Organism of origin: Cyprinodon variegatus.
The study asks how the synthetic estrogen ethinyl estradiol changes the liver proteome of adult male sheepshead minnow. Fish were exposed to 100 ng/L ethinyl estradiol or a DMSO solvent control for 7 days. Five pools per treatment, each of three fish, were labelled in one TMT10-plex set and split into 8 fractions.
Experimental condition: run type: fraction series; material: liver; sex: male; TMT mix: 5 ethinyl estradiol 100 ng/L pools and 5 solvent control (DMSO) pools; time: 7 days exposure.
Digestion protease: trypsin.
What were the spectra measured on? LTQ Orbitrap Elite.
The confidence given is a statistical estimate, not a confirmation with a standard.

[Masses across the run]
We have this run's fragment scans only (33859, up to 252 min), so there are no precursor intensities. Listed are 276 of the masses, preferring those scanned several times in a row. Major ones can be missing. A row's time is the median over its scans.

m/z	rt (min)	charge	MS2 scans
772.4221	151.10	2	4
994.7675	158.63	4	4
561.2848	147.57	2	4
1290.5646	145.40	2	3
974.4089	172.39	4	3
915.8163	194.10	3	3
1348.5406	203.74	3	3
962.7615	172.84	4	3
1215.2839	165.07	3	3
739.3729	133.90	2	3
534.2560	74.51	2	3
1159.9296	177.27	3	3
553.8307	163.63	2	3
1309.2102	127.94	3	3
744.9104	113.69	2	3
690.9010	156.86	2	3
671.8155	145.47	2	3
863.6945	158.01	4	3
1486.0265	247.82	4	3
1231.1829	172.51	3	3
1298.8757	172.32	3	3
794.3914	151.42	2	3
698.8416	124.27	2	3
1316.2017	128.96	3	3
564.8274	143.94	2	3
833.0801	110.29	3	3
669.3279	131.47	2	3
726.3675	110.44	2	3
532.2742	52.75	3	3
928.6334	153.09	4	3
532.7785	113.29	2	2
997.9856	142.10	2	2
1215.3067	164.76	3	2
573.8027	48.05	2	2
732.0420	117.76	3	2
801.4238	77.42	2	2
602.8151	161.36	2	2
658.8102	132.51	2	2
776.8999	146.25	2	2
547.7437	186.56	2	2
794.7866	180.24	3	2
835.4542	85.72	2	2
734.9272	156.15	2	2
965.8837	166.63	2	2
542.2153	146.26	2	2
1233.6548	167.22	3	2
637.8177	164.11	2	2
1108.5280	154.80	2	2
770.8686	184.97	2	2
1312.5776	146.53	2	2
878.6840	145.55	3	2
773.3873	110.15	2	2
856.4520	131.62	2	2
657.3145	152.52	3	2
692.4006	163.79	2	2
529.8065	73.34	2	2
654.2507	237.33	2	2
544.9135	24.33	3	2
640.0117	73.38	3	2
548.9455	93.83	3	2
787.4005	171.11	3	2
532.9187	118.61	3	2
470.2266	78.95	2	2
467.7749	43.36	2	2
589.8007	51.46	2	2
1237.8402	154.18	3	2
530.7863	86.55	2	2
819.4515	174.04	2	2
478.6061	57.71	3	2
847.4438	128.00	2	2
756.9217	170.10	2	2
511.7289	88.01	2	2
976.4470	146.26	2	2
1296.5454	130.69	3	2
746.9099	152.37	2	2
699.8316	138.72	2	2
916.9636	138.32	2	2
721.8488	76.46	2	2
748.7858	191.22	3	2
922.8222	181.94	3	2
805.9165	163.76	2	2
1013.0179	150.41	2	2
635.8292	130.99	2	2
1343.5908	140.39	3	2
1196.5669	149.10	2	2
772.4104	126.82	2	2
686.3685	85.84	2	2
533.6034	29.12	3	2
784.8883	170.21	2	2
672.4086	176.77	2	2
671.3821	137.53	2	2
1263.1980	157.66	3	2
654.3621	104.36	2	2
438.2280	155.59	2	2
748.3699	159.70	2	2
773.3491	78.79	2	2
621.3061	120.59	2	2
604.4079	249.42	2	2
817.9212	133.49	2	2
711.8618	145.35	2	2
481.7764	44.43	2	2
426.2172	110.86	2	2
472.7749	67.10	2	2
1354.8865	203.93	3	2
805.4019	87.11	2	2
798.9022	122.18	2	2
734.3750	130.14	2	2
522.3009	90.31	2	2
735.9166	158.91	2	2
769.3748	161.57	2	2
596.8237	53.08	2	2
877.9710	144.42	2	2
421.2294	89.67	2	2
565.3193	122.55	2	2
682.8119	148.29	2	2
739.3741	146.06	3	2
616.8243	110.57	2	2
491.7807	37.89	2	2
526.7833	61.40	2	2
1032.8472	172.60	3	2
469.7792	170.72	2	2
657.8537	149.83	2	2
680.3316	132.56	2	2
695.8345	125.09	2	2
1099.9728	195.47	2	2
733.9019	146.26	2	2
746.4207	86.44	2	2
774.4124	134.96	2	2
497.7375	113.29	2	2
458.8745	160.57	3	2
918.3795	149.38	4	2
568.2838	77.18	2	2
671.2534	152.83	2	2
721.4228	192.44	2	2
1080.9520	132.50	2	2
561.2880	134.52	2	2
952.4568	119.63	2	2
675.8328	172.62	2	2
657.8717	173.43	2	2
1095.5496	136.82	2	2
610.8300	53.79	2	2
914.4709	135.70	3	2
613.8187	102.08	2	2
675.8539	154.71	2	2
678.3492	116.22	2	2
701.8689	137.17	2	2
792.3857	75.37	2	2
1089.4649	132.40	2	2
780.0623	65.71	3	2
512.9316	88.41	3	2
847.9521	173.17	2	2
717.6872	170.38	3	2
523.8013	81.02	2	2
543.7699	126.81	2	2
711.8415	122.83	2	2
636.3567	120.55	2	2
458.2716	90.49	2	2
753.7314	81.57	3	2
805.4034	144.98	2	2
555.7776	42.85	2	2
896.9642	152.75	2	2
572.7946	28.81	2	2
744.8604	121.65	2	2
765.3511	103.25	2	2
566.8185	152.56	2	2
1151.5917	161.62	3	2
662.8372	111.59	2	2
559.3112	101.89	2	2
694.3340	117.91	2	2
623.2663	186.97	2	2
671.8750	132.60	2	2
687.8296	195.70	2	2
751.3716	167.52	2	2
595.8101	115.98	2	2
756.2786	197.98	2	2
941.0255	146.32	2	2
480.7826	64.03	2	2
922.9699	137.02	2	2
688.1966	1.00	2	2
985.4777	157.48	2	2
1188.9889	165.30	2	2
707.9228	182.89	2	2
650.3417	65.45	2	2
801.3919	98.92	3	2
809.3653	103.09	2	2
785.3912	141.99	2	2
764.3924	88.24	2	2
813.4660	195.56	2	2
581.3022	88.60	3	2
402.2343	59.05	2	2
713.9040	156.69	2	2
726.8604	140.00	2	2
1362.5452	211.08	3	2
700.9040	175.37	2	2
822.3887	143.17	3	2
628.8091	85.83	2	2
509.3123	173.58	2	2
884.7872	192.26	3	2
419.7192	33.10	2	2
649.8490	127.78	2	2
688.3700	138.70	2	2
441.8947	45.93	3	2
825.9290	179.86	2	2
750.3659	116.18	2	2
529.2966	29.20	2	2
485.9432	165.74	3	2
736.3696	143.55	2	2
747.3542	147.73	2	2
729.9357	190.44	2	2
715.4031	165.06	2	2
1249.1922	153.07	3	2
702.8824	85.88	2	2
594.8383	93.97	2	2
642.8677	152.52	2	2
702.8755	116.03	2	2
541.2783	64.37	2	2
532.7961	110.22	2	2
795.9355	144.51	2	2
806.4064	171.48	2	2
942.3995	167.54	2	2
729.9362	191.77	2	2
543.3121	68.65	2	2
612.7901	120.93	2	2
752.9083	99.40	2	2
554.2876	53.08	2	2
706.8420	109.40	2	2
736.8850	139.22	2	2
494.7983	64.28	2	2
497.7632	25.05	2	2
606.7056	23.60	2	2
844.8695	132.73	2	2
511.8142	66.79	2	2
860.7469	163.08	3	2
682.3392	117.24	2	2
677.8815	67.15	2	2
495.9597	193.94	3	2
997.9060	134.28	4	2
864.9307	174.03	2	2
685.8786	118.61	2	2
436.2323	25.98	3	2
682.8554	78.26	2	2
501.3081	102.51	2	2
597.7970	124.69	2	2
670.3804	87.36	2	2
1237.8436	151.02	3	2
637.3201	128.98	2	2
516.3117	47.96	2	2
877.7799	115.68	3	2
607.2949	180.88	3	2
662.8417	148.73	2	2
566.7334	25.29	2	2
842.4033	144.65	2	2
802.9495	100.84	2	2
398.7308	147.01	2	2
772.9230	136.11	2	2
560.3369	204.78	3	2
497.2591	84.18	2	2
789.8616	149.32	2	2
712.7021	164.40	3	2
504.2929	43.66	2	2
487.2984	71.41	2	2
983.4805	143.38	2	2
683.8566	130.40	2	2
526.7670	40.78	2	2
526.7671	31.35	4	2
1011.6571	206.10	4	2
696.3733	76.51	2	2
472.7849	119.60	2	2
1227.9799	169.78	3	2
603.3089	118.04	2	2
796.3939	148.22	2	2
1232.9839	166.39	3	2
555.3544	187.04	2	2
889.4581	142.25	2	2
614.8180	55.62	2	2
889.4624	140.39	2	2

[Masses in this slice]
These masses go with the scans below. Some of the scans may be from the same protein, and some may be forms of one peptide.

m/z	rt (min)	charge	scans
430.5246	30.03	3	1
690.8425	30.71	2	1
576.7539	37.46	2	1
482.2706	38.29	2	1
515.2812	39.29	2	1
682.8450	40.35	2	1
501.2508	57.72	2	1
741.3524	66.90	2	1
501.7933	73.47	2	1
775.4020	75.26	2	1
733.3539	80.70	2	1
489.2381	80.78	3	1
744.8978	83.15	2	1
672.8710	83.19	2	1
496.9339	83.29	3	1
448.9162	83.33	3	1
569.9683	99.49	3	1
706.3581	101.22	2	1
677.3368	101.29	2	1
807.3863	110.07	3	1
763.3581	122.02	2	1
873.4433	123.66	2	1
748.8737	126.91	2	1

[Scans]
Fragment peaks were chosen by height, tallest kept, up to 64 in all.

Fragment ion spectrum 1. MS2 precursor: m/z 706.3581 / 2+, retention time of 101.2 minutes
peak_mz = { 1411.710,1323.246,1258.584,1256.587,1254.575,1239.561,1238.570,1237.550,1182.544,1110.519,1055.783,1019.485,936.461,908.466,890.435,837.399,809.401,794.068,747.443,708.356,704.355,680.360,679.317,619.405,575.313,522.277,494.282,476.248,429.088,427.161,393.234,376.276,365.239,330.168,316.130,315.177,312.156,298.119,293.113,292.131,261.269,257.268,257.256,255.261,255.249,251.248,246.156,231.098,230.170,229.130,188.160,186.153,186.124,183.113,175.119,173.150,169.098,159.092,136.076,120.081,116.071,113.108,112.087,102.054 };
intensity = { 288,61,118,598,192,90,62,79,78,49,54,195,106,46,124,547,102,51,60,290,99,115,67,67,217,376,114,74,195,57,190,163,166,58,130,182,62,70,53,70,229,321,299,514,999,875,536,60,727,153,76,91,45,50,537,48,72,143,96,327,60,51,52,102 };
Putative IDs:
- [TMT6plex]-YEWEVTEAR | 99%
Peak labels: 102.054 [Imm-E]; 112.087 [Imm-R-NH3]; 136.076 [Imm-Y]; 159.092 [Imm-W]; 175.119 [y1]; 229.130 [y2-NH3]; 230.170 [whole tag]; 246.156 [y2]; 312.156 [EVT-H2O internal]; 330.168 [EVT internal]; 365.239 [a1]; 393.234 [b1]; 476.248 [y4]; 494.282 [a2]; 522.277 [b2]; 575.313 [y5]; 680.360 [a3]; 704.355 [y6]; 708.356 [b3]; 809.401 [a4]; 837.399 [b4]; 890.435 [y7]; 908.466 [a5]; 936.461 [b5]; 1019.485 [y8]; 1411.710 [precursor]

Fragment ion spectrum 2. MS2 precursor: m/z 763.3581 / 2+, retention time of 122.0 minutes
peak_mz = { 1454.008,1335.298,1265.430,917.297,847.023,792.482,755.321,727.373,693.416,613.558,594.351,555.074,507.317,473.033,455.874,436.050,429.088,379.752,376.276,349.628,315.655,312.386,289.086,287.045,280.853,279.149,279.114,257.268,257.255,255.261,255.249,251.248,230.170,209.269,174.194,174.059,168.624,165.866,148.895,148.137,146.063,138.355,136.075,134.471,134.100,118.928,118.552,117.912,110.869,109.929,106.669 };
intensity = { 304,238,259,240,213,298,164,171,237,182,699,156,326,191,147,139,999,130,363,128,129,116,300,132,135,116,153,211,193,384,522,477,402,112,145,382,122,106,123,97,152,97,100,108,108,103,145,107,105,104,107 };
Putative IDs:
- [Acetyl]-MDSDNEVVSMK[TMT6plex] | 95%
Peak labels: 146.063 [a1]; 174.059 [b1]; 230.170 [whole tag]; 289.086 [b2]; 376.276 [y1]; 507.317 [y2]; 594.351 [y3]; 693.416 [y4]; 792.482 [y5]

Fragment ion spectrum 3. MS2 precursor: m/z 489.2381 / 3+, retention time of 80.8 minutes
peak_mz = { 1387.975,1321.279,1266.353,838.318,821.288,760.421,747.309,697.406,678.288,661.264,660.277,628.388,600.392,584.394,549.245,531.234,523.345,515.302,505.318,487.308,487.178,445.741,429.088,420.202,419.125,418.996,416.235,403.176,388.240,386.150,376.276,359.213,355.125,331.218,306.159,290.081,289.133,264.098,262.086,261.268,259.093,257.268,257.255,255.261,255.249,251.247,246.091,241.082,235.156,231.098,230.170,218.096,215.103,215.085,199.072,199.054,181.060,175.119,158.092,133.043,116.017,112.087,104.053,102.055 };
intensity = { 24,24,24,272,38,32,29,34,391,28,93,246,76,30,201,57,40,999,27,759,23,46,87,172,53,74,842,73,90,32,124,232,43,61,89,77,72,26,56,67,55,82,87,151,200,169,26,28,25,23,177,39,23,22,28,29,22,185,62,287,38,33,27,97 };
Putative IDs:
- [TMT6plex]-EGVLC[Carbamidomethyl]EENMR | 99%
Peak labels: 102.055 [Imm-E]; 104.053 [Imm-M]; 112.087 [Imm-R-NH3]; 133.043 [Imm-C(cam)]; 158.092 [y1-NH3]; 175.119 [y1]; 218.096 [NM-CO internal]; 230.170 [whole tag]; 231.098 [EE-CO internal]; 241.082 [EE-H2O internal]; 246.091 [NM internal]; 259.093 [EE internal]; 262.086 [C[Carbamidomethyl]E-CO internal]; 289.133 [y2-NH3]; 290.081 [C[Carbamidomethyl]E internal]; 306.159 [y2]; 331.218 [a1]; 359.213 [b1]; 388.240 [a2]; 403.176 [y3-NH3]; 416.235 [b2]; 419.125 [C[Carbamidomethyl]EE internal]; 420.202 [y3]; 487.308 [a3]; 515.302 [b3]; 531.234 [y4-H2O]; 549.245 [y4]; 600.392 [a4]; 628.388 [b4]; 660.277 [y5-H2O]; 661.264 [y5-NH3]; 678.288 [y5]; 821.288 [y6-NH3]; 838.318 [y6]

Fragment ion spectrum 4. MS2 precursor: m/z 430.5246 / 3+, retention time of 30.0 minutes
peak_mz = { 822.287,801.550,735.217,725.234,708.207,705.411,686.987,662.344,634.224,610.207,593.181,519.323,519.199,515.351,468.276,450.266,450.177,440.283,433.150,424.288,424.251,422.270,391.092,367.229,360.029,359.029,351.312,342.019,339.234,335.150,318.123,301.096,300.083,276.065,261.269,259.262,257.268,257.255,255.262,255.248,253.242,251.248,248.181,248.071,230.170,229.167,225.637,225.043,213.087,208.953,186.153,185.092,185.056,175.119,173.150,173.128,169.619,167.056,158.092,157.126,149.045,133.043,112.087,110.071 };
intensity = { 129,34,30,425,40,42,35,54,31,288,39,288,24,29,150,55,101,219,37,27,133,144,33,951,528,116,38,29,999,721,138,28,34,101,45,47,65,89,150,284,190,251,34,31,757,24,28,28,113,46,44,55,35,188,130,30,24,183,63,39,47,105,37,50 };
Putative IDs:
- [TMT6plex]-HTPDC[Carbamidomethyl]DC[Carbamidomethyl]R | 99%
Peak labels: 110.071 [Imm-H]; 112.087 [Imm-R-NH3]; 133.043 [Imm-C(cam)]; 158.092 [y1-NH3]; 175.119 [y1]; 185.092 [PD-CO internal]; 213.087 [PD internal]; 225.637 [b2-H2O(2+)]; 230.170 [whole tag]; 248.071 [DC[Carbamidomethyl]-CO internal]; 276.065 [DC[Carbamidomethyl] internal]; 318.123 [y2-NH3]; 335.150 [y2]; 339.234 [a1]; 367.229 [b1]; 391.092 [DC[Carbamidomethyl]D internal]; 433.150 [y3-NH3]; 440.283 [a2]; 450.177 [y3]; 450.266 [b2-H2O]; 468.276 [b2]; 593.181 [y4-NH3]; 610.207 [y4]; 662.344 [b4-H2O]; 708.207 [y5-NH3]; 725.234 [y5]; 822.287 [y6]

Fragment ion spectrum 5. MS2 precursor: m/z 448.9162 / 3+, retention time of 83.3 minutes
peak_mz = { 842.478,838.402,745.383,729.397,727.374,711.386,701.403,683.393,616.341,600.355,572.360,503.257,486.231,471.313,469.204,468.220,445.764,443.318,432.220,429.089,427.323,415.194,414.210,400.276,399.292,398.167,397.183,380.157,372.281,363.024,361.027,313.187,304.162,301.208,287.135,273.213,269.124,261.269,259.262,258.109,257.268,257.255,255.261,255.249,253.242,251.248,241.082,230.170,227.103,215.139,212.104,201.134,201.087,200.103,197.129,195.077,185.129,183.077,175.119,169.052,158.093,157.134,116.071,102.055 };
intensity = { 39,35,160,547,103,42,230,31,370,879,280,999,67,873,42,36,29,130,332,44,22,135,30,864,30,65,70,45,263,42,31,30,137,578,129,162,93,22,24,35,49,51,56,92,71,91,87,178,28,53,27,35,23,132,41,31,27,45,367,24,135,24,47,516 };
Putative IDs:
- [TMT6plex]-AVAEELAQER | 99%
Peak labels: 102.055 [Imm-E]; 157.134 [LA-CO internal]; 158.093 [y1-NH3]; 175.119 [y1]; 183.077 [AE-H2O internal]; 185.129 [LA internal]; 200.103 [AQ internal]; 201.087 [AE internal]; 230.170 [whole tag]; 258.109 [QE internal]; 273.213 [a1]; 287.135 [y2-NH3]; 301.208 [b1]; 304.162 [y2]; 313.187 [LAQ internal]; 372.281 [a2]; 400.276 [b2]; 414.210 [y3-H2O]; 415.194 [y3-NH3]; 432.220 [y3]; 443.318 [a3]; 471.313 [b3]; 486.231 [y4-NH3]; 503.257 [y4]; 572.360 [a4]; 600.355 [b4]; 616.341 [y5]; 701.403 [a5]; 711.386 [b5-H2O]; 727.374 [y6-H2O]; 729.397 [b5]; 745.383 [y6]; 842.478 [b6]

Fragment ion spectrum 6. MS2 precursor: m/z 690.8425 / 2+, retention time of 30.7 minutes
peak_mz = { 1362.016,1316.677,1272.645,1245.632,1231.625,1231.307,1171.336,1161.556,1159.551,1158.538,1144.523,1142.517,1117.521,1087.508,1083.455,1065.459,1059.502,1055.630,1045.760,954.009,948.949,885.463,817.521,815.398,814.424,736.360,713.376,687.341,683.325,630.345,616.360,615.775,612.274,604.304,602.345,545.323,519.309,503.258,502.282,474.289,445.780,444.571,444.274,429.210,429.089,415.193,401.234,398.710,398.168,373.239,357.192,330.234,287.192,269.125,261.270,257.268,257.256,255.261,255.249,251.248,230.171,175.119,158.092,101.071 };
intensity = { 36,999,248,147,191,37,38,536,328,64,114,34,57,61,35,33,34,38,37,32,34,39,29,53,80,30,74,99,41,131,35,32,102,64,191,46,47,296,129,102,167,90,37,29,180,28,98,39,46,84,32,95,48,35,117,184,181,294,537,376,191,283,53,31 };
Putative IDs:
- [TMT6plex]-GNTQM[Oxidation]TAQER | 99%
Peak labels: 101.071 [Imm-Q]; 158.092 [y1-NH3]; 175.119 [y1]; 230.171 [whole tag]; 287.192 [b1]; 373.239 [a2]; 401.234 [b2]; 415.193 [y3-NH3]; 474.289 [a3]; 502.282 [b3]; 503.258 [y4]; 602.345 [a4]; 604.304 [y5]; 630.345 [b4]; 687.341 [y6-CH4SO]; 713.376 [b5-CH4SO]; 814.424 [b6-CH4SO]; 815.398 [y7-CH4SO]; 885.463 [b7-CH4SO]; 1059.502 [b8-H2O]

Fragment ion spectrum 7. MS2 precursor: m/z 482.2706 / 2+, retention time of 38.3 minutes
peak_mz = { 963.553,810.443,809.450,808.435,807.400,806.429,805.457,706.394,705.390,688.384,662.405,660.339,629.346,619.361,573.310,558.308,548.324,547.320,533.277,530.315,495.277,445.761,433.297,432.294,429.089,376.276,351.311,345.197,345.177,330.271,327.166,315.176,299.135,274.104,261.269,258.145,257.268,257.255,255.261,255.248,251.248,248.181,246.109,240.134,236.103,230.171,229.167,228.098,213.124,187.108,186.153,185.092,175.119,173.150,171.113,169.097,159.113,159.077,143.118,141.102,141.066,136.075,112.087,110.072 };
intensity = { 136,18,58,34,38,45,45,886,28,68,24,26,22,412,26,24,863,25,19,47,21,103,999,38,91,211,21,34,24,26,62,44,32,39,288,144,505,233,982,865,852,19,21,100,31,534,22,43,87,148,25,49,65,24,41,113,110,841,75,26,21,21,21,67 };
Putative IDs:
- SAVSADGK[TMT6plex] | 99%
Peak labels: 141.066 [b2-H2O]; 143.118 [AV-CO internal]; 159.077 [b2]; 159.113 [VS-CO internal]; 169.097 [VS-H2O internal]; 171.113 [AV internal]; 187.108 [VS internal]; 230.171 [whole tag]; 240.134 [b3-H2O]; 258.145 [b3]; 274.104 [SAD internal]; 327.166 [b4-H2O]; 345.177 [b4]; 376.276 [y1]; 433.297 [y2]; 530.315 [y3-H2O]; 548.324 [y3]; 619.361 [y4]; 688.384 [y5-H2O]; 706.394 [y5]; 805.457 [y6]

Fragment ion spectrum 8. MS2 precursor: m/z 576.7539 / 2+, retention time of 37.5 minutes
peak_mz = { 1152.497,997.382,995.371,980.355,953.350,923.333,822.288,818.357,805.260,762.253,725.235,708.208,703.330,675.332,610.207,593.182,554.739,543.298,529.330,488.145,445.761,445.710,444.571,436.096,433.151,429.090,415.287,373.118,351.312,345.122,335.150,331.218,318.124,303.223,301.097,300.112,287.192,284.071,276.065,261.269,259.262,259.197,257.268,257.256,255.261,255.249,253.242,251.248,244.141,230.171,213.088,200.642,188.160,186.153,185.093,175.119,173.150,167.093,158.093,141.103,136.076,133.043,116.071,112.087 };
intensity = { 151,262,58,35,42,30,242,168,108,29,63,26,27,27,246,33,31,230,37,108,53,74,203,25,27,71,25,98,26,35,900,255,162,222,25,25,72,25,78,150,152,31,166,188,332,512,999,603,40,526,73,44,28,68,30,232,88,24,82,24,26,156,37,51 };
Relative to scan 4, the neutral mass is about 137.06 Da lighter. Shared peaks include that scan's y1, y2, y4, y5 and y6. Shifted by that mass: scan 4's b2 to 331.218 (b1 here).
Putative IDs:
- [TMT6plex]-TPDC[Carbamidomethyl]DC[Carbamidomethyl]R | 99%
Peak labels: 112.087 [Imm-R-NH3]; 133.043 [Imm-C(cam)]; 158.093 [y1-NH3]; 175.119 [y1]; 230.171 [whole tag]; 303.223 [a1]; 318.124 [y2-NH3]; 331.218 [b1]; 335.150 [y2]; 373.118 [PDC[Carbamidomethyl] internal]; 433.151 [y3-NH3]; 436.096 [C[Carbamidomethyl]DC[Carbamidomethyl] internal]; 488.145 [PDC[Carbamidomethyl]D internal]; 543.298 [b3]; 593.182 [y4-NH3]; 610.207 [y4]; 675.332 [a4]; 703.330 [b4]; 708.208 [y5-NH3]; 725.235 [y5]; 805.260 [y6-NH3]; 818.357 [b5]; 822.288 [y6]; 1152.497 [precursor]

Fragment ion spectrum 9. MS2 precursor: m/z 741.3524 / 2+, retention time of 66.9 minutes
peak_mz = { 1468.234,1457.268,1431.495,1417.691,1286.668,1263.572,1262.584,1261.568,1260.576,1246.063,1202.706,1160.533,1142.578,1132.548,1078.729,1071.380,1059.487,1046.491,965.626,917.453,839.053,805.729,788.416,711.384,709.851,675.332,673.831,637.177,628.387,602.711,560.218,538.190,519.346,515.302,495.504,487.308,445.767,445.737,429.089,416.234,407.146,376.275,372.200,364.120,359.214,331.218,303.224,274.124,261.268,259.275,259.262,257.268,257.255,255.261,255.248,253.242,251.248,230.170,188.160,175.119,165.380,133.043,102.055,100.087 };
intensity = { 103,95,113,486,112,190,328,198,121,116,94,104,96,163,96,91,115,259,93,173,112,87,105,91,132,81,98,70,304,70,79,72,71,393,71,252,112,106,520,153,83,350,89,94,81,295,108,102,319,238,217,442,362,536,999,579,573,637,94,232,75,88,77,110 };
Relative to scan 3, the neutral mass is about 16.00 Da heavier. Recurring here: scan 3's b1, b2, b3, b4 and y1.
Putative IDs:
- [TMT6plex]-EGVLC[Carbamidomethyl]EENM[Oxidation]R | 99%
Peak labels: 102.055 [Imm-E]; 133.043 [Imm-C(cam)]; 175.119 [y1]; 230.170 [whole tag]; 331.218 [a1]; 359.214 [b1]; 372.200 [y3-CH4SO]; 416.234 [b2]; 487.308 [a3]; 515.302 [b3]; 628.387 [b4]; 788.416 [b5]; 917.453 [b6]; 1046.491 [b7]; 1059.487 [y9-CH4SO]; 1132.548 [a8]; 1160.533 [b8]

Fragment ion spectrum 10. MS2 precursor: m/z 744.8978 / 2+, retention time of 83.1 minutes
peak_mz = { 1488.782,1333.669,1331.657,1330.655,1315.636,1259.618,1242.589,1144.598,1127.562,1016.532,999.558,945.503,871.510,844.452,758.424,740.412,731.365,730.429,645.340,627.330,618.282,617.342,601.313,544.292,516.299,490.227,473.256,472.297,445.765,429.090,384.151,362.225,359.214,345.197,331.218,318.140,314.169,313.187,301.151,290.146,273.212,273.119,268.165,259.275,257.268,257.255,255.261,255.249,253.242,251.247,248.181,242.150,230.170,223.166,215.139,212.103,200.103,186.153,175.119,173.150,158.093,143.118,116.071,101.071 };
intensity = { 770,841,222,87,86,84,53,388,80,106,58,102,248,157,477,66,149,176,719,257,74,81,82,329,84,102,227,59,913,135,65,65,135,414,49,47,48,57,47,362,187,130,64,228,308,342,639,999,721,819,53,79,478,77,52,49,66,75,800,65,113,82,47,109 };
Putative IDs:
- [TMT6plex]-DQATILQAEDR | 99%
Peak labels: 101.071 [Imm-Q]; 158.093 [y1-NH3]; 175.119 [y1]; 230.170 [whole tag]; 273.119 [y2-NH3]; 290.146 [y2]; 301.151 [QAT internal]; 313.187 [LQA internal]; 345.197 [b1]; 473.256 [b2]; 490.227 [y4]; 516.299 [a3]; 544.292 [b3]; 617.342 [a4]; 618.282 [y5]; 627.330 [b4-H2O]; 645.340 [b4]; 730.429 [a5]; 731.365 [y6]; 740.412 [b5-H2O]; 758.424 [b5]; 844.452 [y7]; 871.510 [b6]; 945.503 [y8]; 999.558 [b7]; 1016.532 [y9]; 1127.562 [y10-NH3]; 1144.598 [y10]; 1488.782 [precursor]

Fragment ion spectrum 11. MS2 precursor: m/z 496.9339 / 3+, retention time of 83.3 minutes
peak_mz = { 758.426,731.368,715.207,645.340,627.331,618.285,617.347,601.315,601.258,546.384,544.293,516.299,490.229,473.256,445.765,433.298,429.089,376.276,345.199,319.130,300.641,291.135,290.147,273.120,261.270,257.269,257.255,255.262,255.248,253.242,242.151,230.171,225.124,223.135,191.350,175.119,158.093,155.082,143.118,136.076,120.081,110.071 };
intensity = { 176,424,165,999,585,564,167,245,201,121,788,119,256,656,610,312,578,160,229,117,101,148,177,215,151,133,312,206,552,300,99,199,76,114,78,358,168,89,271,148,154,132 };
The same neutral mass as scan 10, at another charge and at about the same time. Shared peaks include scan 10's b3, b4, b5, y1, y2, y4, y5 and y6.
Putative IDs:
- [TMT6plex]-DQATILQAEDR | 99%
Peak labels: 158.093 [y1-NH3]; 175.119 [y1]; 230.171 [whole tag]; 242.151 [LQ internal]; 273.120 [y2-NH3]; 290.147 [y2]; 300.641 [y5-H2O(2+)]; 345.199 [b1]; 473.256 [b2]; 490.229 [y4]; 516.299 [a3]; 544.293 [b3]; 601.258 [y5-NH3]; 617.347 [a4]; 618.285 [y5]; 627.331 [b4-H2O]; 645.340 [b4]; 731.368 [y6]; 758.426 [b5]

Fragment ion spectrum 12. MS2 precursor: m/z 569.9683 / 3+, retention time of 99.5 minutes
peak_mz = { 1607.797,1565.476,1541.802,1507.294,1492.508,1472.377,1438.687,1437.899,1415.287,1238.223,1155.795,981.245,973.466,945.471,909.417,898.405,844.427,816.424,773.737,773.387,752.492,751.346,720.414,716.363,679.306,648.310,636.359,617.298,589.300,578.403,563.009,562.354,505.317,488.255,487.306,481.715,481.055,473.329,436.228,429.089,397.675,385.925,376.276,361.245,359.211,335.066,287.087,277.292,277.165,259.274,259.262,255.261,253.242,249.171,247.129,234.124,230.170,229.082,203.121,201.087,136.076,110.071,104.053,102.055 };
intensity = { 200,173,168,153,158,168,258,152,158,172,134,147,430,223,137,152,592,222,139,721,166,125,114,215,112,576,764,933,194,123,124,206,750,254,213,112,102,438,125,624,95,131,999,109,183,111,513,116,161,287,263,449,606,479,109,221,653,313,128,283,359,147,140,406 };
Putative IDs:
- [TMT6plex]-EEEVGAEVMEK[TMT6plex] | 99%
Peak labels: 102.055 [Imm-E]; 104.053 [Imm-M]; 230.170 [whole tag]; 359.211 [b1]; 376.276 [y1]; 487.306 [y2-H2O]; 488.255 [b2]; 505.317 [y2]; 589.300 [a3]; 617.298 [b3]; 636.359 [y3]; 716.363 [b4]; 773.387 [b5]; 816.424 [a6]; 844.427 [b6]; 945.471 [a7]; 973.466 [b7]

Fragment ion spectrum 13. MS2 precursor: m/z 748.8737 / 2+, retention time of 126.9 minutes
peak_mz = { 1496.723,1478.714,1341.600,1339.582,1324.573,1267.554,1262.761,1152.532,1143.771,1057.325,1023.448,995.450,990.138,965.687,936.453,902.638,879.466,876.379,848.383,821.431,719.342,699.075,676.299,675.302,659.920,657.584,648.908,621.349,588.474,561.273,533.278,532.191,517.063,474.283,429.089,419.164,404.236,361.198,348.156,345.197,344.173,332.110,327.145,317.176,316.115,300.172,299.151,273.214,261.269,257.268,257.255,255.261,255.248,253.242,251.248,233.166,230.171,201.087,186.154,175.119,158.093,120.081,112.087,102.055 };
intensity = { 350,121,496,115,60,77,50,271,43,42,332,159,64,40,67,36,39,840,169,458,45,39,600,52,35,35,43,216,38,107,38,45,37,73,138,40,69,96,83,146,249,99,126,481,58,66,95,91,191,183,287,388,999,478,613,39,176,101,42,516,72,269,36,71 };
Putative IDs:
- [TMT6plex]-DSEDAEFLWR | 90%
Peak labels: 102.055 [Imm-E]; 112.087 [Imm-R-NH3]; 120.081 [Imm-F]; 158.093 [y1-NH3]; 175.119 [y1]; 230.171 [whole tag]; 316.115 [EDA internal]; 332.110 [SED internal]; 344.173 [y2-NH3]; 345.197 [b1]; 348.156 [AEF internal]; 361.198 [y2]; 404.236 [a2]; 474.283 [y3]; 533.278 [a3]; 561.273 [b3]; 621.349 [y4]; 676.299 [b4]; 821.431 [y6]; 848.383 [a6]; 876.379 [b6]; 936.453 [y7]; 995.450 [a7]; 1023.448 [b7]; 1152.532 [y9]; 1496.723 [precursor]

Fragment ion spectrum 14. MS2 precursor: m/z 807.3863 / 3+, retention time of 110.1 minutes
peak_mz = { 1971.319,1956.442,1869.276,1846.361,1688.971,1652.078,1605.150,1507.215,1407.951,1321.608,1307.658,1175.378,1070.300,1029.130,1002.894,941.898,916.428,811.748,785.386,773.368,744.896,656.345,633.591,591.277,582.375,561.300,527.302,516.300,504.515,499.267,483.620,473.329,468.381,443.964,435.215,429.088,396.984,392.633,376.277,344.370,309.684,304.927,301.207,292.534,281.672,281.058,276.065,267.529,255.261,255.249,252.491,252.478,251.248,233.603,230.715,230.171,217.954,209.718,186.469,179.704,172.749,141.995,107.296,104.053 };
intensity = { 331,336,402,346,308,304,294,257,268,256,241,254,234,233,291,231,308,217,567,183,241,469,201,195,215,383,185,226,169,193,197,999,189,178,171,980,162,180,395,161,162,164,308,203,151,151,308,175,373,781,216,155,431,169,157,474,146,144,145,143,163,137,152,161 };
Putative IDs:
- [TMT6plex]-APEEEMDDC[Carbamidomethyl]DAALAAEPK[TMT6plex] | 85%
Peak labels: 104.053 [Imm-M]; 230.171 [whole tag]; 301.207 [b1]; 376.277 [y1]; 473.329 [y2]; 527.302 [b3]; 656.345 [b4]; 785.386 [b5]; 916.428 [b6]

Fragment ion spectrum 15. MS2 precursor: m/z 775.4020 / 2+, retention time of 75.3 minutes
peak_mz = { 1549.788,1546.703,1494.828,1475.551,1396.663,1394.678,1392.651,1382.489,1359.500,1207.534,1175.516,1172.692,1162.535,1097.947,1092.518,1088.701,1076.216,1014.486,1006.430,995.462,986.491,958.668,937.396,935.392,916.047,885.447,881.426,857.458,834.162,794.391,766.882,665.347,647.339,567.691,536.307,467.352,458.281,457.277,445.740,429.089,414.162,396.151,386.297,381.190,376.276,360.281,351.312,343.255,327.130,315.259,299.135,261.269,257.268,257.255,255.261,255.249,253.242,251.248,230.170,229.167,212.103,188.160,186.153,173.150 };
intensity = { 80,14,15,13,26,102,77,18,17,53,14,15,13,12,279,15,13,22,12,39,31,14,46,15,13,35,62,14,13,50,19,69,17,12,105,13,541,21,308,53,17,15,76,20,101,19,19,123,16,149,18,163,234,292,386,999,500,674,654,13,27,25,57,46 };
Putative IDs:
- [TMT6plex]-LDPNSEEC[Carbamidomethyl]K[TMT6plex] | 99%
Peak labels: 230.170 [whole tag]; 299.135 [PNS internal]; 315.259 [a1]; 327.130 [DPN internal]; 343.255 [b1]; 376.276 [y1]; 414.162 [DPNS internal]; 458.281 [b2]; 536.307 [y2]; 647.339 [y3-H2O]; 665.347 [y3]; 766.882 [precursor-NH3(2+)]; 794.391 [y4]; 857.458 [a6]; 881.426 [y5]; 885.447 [b6]; 995.462 [y6]; 1014.486 [b7]; 1092.518 [y7]; 1207.534 [y8]; 1549.788 [precursor]

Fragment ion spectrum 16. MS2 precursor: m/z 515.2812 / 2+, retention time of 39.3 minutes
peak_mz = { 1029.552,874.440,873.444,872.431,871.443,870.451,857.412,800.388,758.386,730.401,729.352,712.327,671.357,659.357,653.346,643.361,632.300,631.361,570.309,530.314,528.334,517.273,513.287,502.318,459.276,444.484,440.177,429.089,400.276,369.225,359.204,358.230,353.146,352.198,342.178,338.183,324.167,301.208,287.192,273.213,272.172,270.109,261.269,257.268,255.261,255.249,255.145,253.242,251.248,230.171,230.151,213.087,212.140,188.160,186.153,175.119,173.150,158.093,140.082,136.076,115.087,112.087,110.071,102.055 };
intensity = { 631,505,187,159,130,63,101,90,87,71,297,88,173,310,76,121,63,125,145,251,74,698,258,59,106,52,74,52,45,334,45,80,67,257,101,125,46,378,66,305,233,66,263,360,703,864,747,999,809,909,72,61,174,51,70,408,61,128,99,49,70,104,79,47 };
Putative IDs:
- [TMT6plex]-APDGTSPR | 99%
Peak labels: 112.087 [Imm-R-NH3]; 158.093 [y1-NH3]; 175.119 [y1]; 230.171 [whole tag]; 255.145 [y2-NH3]; 270.109 [PDG internal]; 272.172 [y2]; 273.213 [a1]; 301.208 [b1]; 342.178 [y3-NH3]; 359.204 [y3]; 513.287 [b3]; 517.273 [y5]; 570.309 [b4]; 632.300 [y6]; 643.361 [a5]; 653.346 [b5-H2O]; 671.357 [b5]; 712.327 [y7-NH3]; 729.352 [y7]; 758.386 [b6]; 1029.552 [precursor]

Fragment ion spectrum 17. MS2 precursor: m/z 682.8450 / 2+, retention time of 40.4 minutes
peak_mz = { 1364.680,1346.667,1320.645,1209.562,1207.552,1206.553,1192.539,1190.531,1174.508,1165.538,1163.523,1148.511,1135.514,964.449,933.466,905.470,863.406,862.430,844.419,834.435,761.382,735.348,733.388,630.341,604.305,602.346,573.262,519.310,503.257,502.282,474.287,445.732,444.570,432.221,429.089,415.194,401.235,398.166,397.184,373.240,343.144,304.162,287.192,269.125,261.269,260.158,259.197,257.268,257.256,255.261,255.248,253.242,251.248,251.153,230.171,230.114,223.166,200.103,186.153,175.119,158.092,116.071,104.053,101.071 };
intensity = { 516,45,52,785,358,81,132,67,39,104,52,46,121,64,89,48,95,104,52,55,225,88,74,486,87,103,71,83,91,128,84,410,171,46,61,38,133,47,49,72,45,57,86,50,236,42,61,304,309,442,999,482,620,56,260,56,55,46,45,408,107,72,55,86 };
Against scan 6, this peptide measures about 15.99 Da lighter. Shared peaks include scan 6's b1, b2, b3, b4, y1, y4 and y5.
Putative IDs:
- [TMT6plex]-GNTQMTAQER | 99%
Peak labels: 101.071 [Imm-Q]; 104.053 [Imm-M]; 158.092 [y1-NH3]; 175.119 [y1]; 230.171 [whole tag]; 259.197 [a1]; 287.192 [b1]; 304.162 [y2]; 373.240 [a2]; 401.235 [b2]; 415.194 [y3-NH3]; 432.221 [y3]; 474.287 [a3]; 502.282 [b3]; 503.257 [y4]; 602.346 [a4]; 604.305 [y5]; 630.341 [b4]; 733.388 [a5]; 735.348 [y6]; 761.382 [b5]; 834.435 [a6]; 844.419 [b6-H2O]; 862.430 [b6]; 863.406 [y7]; 905.470 [a7]; 933.466 [b7]; 964.449 [y8]; 1364.680 [precursor]

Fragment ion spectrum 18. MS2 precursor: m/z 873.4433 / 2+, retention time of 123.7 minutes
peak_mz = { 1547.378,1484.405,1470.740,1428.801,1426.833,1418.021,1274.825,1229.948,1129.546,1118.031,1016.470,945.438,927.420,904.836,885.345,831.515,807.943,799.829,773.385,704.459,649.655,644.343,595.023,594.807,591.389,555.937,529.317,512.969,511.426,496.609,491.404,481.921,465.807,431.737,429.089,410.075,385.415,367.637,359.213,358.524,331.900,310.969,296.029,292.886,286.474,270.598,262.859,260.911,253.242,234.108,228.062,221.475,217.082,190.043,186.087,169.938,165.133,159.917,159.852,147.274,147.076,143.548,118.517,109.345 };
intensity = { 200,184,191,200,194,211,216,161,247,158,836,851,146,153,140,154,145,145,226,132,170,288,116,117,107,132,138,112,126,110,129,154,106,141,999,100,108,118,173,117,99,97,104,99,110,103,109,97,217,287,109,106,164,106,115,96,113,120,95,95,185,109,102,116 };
Putative IDs:
- [TMT6plex]-EVADEGDALVAGGVSQ | 99%
Peak labels: 147.076 [y1]; 186.087 [AGG internal]; 217.082 [y2-NH3]; 234.108 [y2]; 359.213 [b1]; 529.317 [b3]; 644.343 [b4]; 773.385 [b5]; 927.420 [b7-H2O]; 945.438 [b7]; 1016.470 [b8]; 1129.546 [b9]

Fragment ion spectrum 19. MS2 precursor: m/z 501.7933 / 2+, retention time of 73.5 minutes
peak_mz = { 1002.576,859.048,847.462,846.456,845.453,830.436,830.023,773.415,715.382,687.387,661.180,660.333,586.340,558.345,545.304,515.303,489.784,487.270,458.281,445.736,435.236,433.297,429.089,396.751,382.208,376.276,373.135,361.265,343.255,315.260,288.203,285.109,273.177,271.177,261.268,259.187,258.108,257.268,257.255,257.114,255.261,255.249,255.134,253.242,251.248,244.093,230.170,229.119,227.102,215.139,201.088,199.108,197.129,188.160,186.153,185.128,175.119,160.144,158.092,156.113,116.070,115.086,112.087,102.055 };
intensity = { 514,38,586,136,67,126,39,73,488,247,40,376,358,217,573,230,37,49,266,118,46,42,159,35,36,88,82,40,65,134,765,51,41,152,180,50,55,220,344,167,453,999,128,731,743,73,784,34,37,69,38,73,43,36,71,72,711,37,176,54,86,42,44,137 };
Putative IDs:
- [TMT6plex]-IDGAEIR | 98%
Peak labels: 102.055 [Imm-E]; 112.087 [Imm-R-NH3]; 158.092 [y1-NH3]; 175.119 [y1]; 230.170 [whole tag]; 244.093 [DGA internal]; 258.108 [GAE internal]; 271.177 [y2-NH3]; 288.203 [y2]; 315.260 [a1]; 343.255 [b1]; 373.135 [DGAE internal]; 458.281 [b2]; 515.303 [b3]; 545.304 [y5]; 558.345 [a4]; 586.340 [b4]; 660.333 [y6]; 687.387 [a5]; 715.382 [b5]; 1002.576 [precursor]

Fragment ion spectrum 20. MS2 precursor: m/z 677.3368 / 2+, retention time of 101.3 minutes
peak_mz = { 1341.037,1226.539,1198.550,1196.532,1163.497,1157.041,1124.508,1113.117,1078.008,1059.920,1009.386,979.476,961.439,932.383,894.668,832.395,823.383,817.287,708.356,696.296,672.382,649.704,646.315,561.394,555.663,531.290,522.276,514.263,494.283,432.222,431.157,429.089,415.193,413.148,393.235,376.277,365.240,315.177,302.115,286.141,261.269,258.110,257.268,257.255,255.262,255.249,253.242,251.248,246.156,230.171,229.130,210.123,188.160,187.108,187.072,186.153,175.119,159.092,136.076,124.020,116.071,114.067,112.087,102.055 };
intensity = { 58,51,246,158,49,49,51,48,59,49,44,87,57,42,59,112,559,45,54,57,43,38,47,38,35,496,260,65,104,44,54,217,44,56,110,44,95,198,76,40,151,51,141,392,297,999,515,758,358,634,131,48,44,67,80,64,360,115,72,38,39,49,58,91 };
Putative IDs:
- [TMT6plex]-YEWDVGEAR | 99%
Peak labels: 102.055 [Imm-E]; 112.087 [Imm-R-NH3]; 136.076 [Imm-Y]; 159.092 [Imm-W]; 175.119 [y1]; 229.130 [y2-NH3]; 230.171 [whole tag]; 246.156 [y2]; 258.110 [GEA internal]; 286.141 [VGE internal]; 365.240 [a1]; 393.235 [b1]; 413.148 [EWD-H2O internal]; 415.193 [y4-NH3]; 431.157 [EWD internal]; 432.222 [y4]; 494.283 [a2]; 514.263 [y5-NH3]; 522.276 [b2]; 531.290 [y5]; 646.315 [y6]; 708.356 [b3]; 823.383 [b4]; 832.395 [y7]; 961.439 [y8]; 979.476 [b6]

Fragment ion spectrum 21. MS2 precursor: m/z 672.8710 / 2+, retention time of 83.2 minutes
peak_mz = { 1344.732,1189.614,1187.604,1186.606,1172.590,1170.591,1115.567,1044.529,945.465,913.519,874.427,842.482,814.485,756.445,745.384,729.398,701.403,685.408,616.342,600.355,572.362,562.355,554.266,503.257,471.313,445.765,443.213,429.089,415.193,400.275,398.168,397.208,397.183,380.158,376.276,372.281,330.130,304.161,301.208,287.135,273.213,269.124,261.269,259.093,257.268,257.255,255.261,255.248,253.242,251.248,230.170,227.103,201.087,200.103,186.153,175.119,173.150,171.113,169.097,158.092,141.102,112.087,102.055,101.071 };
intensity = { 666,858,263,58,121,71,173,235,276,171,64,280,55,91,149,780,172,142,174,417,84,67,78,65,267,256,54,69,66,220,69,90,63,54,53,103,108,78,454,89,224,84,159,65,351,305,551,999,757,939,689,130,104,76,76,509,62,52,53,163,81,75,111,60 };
The same neutral mass as scan 5, at another charge and at about the same time. Recurring here: that scan's b4, b5, b6, y1, y2, y4, y5 and y6.
Putative IDs:
- [TMT6plex]-AVAEELAQER | 99%
Peak labels: 101.071 [Imm-Q]; 102.055 [Imm-E]; 112.087 [Imm-R-NH3]; 158.092 [y1-NH3]; 175.119 [y1]; 230.170 [whole tag]; 273.213 [a1]; 287.135 [y2-NH3]; 301.208 [b1]; 304.161 [y2]; 330.130 [AEE internal]; 372.281 [a2]; 400.275 [b2]; 415.193 [y3-NH3]; 443.213 [AEEL internal]; 471.313 [b3]; 503.257 [y4]; 572.362 [a4]; 600.355 [b4]; 616.342 [y5]; 701.403 [a5]; 729.398 [b5]; 745.384 [y6]; 814.485 [a6]; 842.482 [b6]; 874.427 [y7]; 913.519 [b7]; 945.465 [y8]; 1044.529 [y9]; 1344.732 [precursor]

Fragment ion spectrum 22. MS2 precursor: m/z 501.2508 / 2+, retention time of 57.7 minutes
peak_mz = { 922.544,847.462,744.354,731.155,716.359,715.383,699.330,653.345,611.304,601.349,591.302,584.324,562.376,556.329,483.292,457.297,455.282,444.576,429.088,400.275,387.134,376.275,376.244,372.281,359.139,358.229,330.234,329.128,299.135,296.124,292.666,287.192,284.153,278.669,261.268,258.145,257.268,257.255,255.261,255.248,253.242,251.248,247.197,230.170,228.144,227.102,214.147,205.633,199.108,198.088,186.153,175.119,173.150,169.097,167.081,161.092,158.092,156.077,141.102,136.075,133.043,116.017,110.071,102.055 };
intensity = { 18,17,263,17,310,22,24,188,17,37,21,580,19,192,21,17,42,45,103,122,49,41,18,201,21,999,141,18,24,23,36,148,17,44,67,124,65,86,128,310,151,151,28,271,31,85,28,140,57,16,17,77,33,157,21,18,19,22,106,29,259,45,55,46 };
Putative IDs: unassigned

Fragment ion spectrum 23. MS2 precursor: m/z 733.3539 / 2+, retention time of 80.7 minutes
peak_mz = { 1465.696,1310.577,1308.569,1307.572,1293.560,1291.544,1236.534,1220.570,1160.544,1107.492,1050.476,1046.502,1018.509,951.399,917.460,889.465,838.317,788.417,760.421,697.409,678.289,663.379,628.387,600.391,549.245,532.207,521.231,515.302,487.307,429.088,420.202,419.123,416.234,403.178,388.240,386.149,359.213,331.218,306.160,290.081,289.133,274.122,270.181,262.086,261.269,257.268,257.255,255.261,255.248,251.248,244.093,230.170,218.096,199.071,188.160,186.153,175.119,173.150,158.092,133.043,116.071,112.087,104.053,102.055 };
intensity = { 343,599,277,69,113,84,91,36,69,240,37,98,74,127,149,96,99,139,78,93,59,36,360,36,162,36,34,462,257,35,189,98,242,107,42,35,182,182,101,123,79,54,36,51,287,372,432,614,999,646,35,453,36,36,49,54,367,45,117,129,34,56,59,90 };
The same neutral mass as scan 3, at another charge and at about the same time. Recurring here: that scan's b3, b4, y1, y2, y3, y4, y5 and y6.
Putative IDs:
- [TMT6plex]-EGVLC[Carbamidomethyl]EENMR | 99%
Peak labels: 102.055 [Imm-E]; 104.053 [Imm-M]; 112.087 [Imm-R-NH3]; 133.043 [Imm-C(cam)]; 158.092 [y1-NH3]; 175.119 [y1]; 230.170 [whole tag]; 270.181 [GVL internal]; 289.133 [y2-NH3]; 306.160 [y2]; 331.218 [a1]; 359.213 [b1]; 388.240 [a2]; 403.178 [y3-NH3]; 416.234 [b2]; 419.123 [C[Carbamidomethyl]EE internal]; 420.202 [y3]; 487.307 [a3]; 515.302 [b3]; 532.207 [LC[Carbamidomethyl]EE internal]; 549.245 [y4]; 600.391 [a4]; 628.387 [b4]; 678.289 [y5]; 760.421 [a5]; 788.417 [b5]; 838.317 [y6]; 889.465 [a6]; 917.460 [b6]; 951.399 [y7]; 1018.509 [a7]; 1046.502 [b7]; 1050.476 [y8]; 1107.492 [y9]; 1160.544 [b8]; 1465.696 [precursor]

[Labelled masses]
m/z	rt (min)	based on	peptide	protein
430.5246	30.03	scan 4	[TMT6plex]-HTPDC[Carbamidomethyl]DC[Carbamidomethyl]R	Betaine-homocysteine methyltransferase (A0A3Q2E172)
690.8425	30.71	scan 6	[TMT6plex]-GNTQM[Oxidation]TAQER	Eukaryotic translation elongation factor 2 (A0A3Q2CGD0)
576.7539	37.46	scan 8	[TMT6plex]-TPDC[Carbamidomethyl]DC[Carbamidomethyl]R	Betaine-homocysteine methyltransferase (A0A3Q2E172)
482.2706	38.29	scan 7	SAVSADGK[TMT6plex]	Eukaryotic translation elongation factor 2 (A0A3Q2CGD0)
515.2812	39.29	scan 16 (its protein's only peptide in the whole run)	[TMT6plex]-APDGTSPR	Myotrophin (A0A3Q2C6S6) (rests on one peptide)
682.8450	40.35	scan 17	[TMT6plex]-GNTQMTAQER	Eukaryotic translation elongation factor 2 (A0A3Q2CGD0)
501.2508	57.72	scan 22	no label	-
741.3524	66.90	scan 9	[TMT6plex]-EGVLC[Carbamidomethyl]EENM[Oxidation]R	Eukaryotic translation elongation factor 2 (A0A3Q2CGD0)
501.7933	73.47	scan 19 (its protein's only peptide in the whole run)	[TMT6plex]-IDGAEIR	Si:ch211-215k15.4 (A0A3Q2DAT1) (rests on one peptide)
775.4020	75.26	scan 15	[TMT6plex]-LDPNSEEC[Carbamidomethyl]K[TMT6plex]	Eukaryotic translation elongation factor 1 gamma (A0A3Q2GQB4)
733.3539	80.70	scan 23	[TMT6plex]-EGVLC[Carbamidomethyl]EENMR	Eukaryotic translation elongation factor 2 (A0A3Q2CGD0)
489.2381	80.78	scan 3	[TMT6plex]-EGVLC[Carbamidomethyl]EENMR	Eukaryotic translation elongation factor 2 (A0A3Q2CGD0)
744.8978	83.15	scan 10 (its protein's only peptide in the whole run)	[TMT6plex]-DQATILQAEDR	Malonyl-CoA decarboxylase, mitochondrial (A0A3Q2GGW0) (rests on one peptide)
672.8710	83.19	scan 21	[TMT6plex]-AVAEELAQER	Betaine-homocysteine methyltransferase (A0A3Q2E172)
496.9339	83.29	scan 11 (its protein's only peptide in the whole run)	[TMT6plex]-DQATILQAEDR	Malonyl-CoA decarboxylase, mitochondrial (A0A3Q2GGW0) (rests on one peptide)
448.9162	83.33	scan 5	[TMT6plex]-AVAEELAQER	Betaine-homocysteine methyltransferase (A0A3Q2E172)
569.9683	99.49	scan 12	[TMT6plex]-EEEVGAEVMEK[TMT6plex]	Zgc:153704 (A0A3Q2G183)
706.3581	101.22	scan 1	[TMT6plex]-YEWEVTEAR	a variant or close relative of Eukaryotic translation elongation factor 2 (A0A3Q2CGD0)
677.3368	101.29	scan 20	[TMT6plex]-YEWDVGEAR	Eukaryotic translation elongation factor 2 (A0A3Q2CGD0)
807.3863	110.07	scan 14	[TMT6plex]-APEEEMDDC[Carbamidomethyl]DAALAAEPK[TMT6plex]	Eukaryotic translation elongation factor 1 gamma (A0A3Q2GQB4)
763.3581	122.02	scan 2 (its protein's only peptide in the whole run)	[Acetyl]-MDSDNEVVSMK[TMT6plex]	Stomatin (A0A3Q2EAX8) (rests on one peptide)
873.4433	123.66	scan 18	[TMT6plex]-EVADEGDALVAGGVSQ	Betaine-homocysteine methyltransferase (A0A3Q2E172)
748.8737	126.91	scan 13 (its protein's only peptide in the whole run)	[TMT6plex]-DSEDAEFLWR	Regulator of microtubule dynamics protein 1 (A0A3Q2DIT2) (rests on one peptide)

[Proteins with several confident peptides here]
- Scans 1, 3, 6, 7, 9, 17, 20 and 23: 5 peptides of Eukaryotic translation elongation factor 2 (A0A3Q2CGD0) or of its close relatives.
- Scans 4, 5, 8, 18 and 21: 4 peptides of Betaine-homocysteine methyltransferase (A0A3Q2E172). These scans cover residues 114-129, 257-264 and 314-323 of its 409 residues.
- Scans 14 and 15: 2 peptides of Eukaryotic translation elongation factor 1 gamma (A0A3Q2GQB4). These scans cover residues 236-253 and 380-388 of its 415 residues.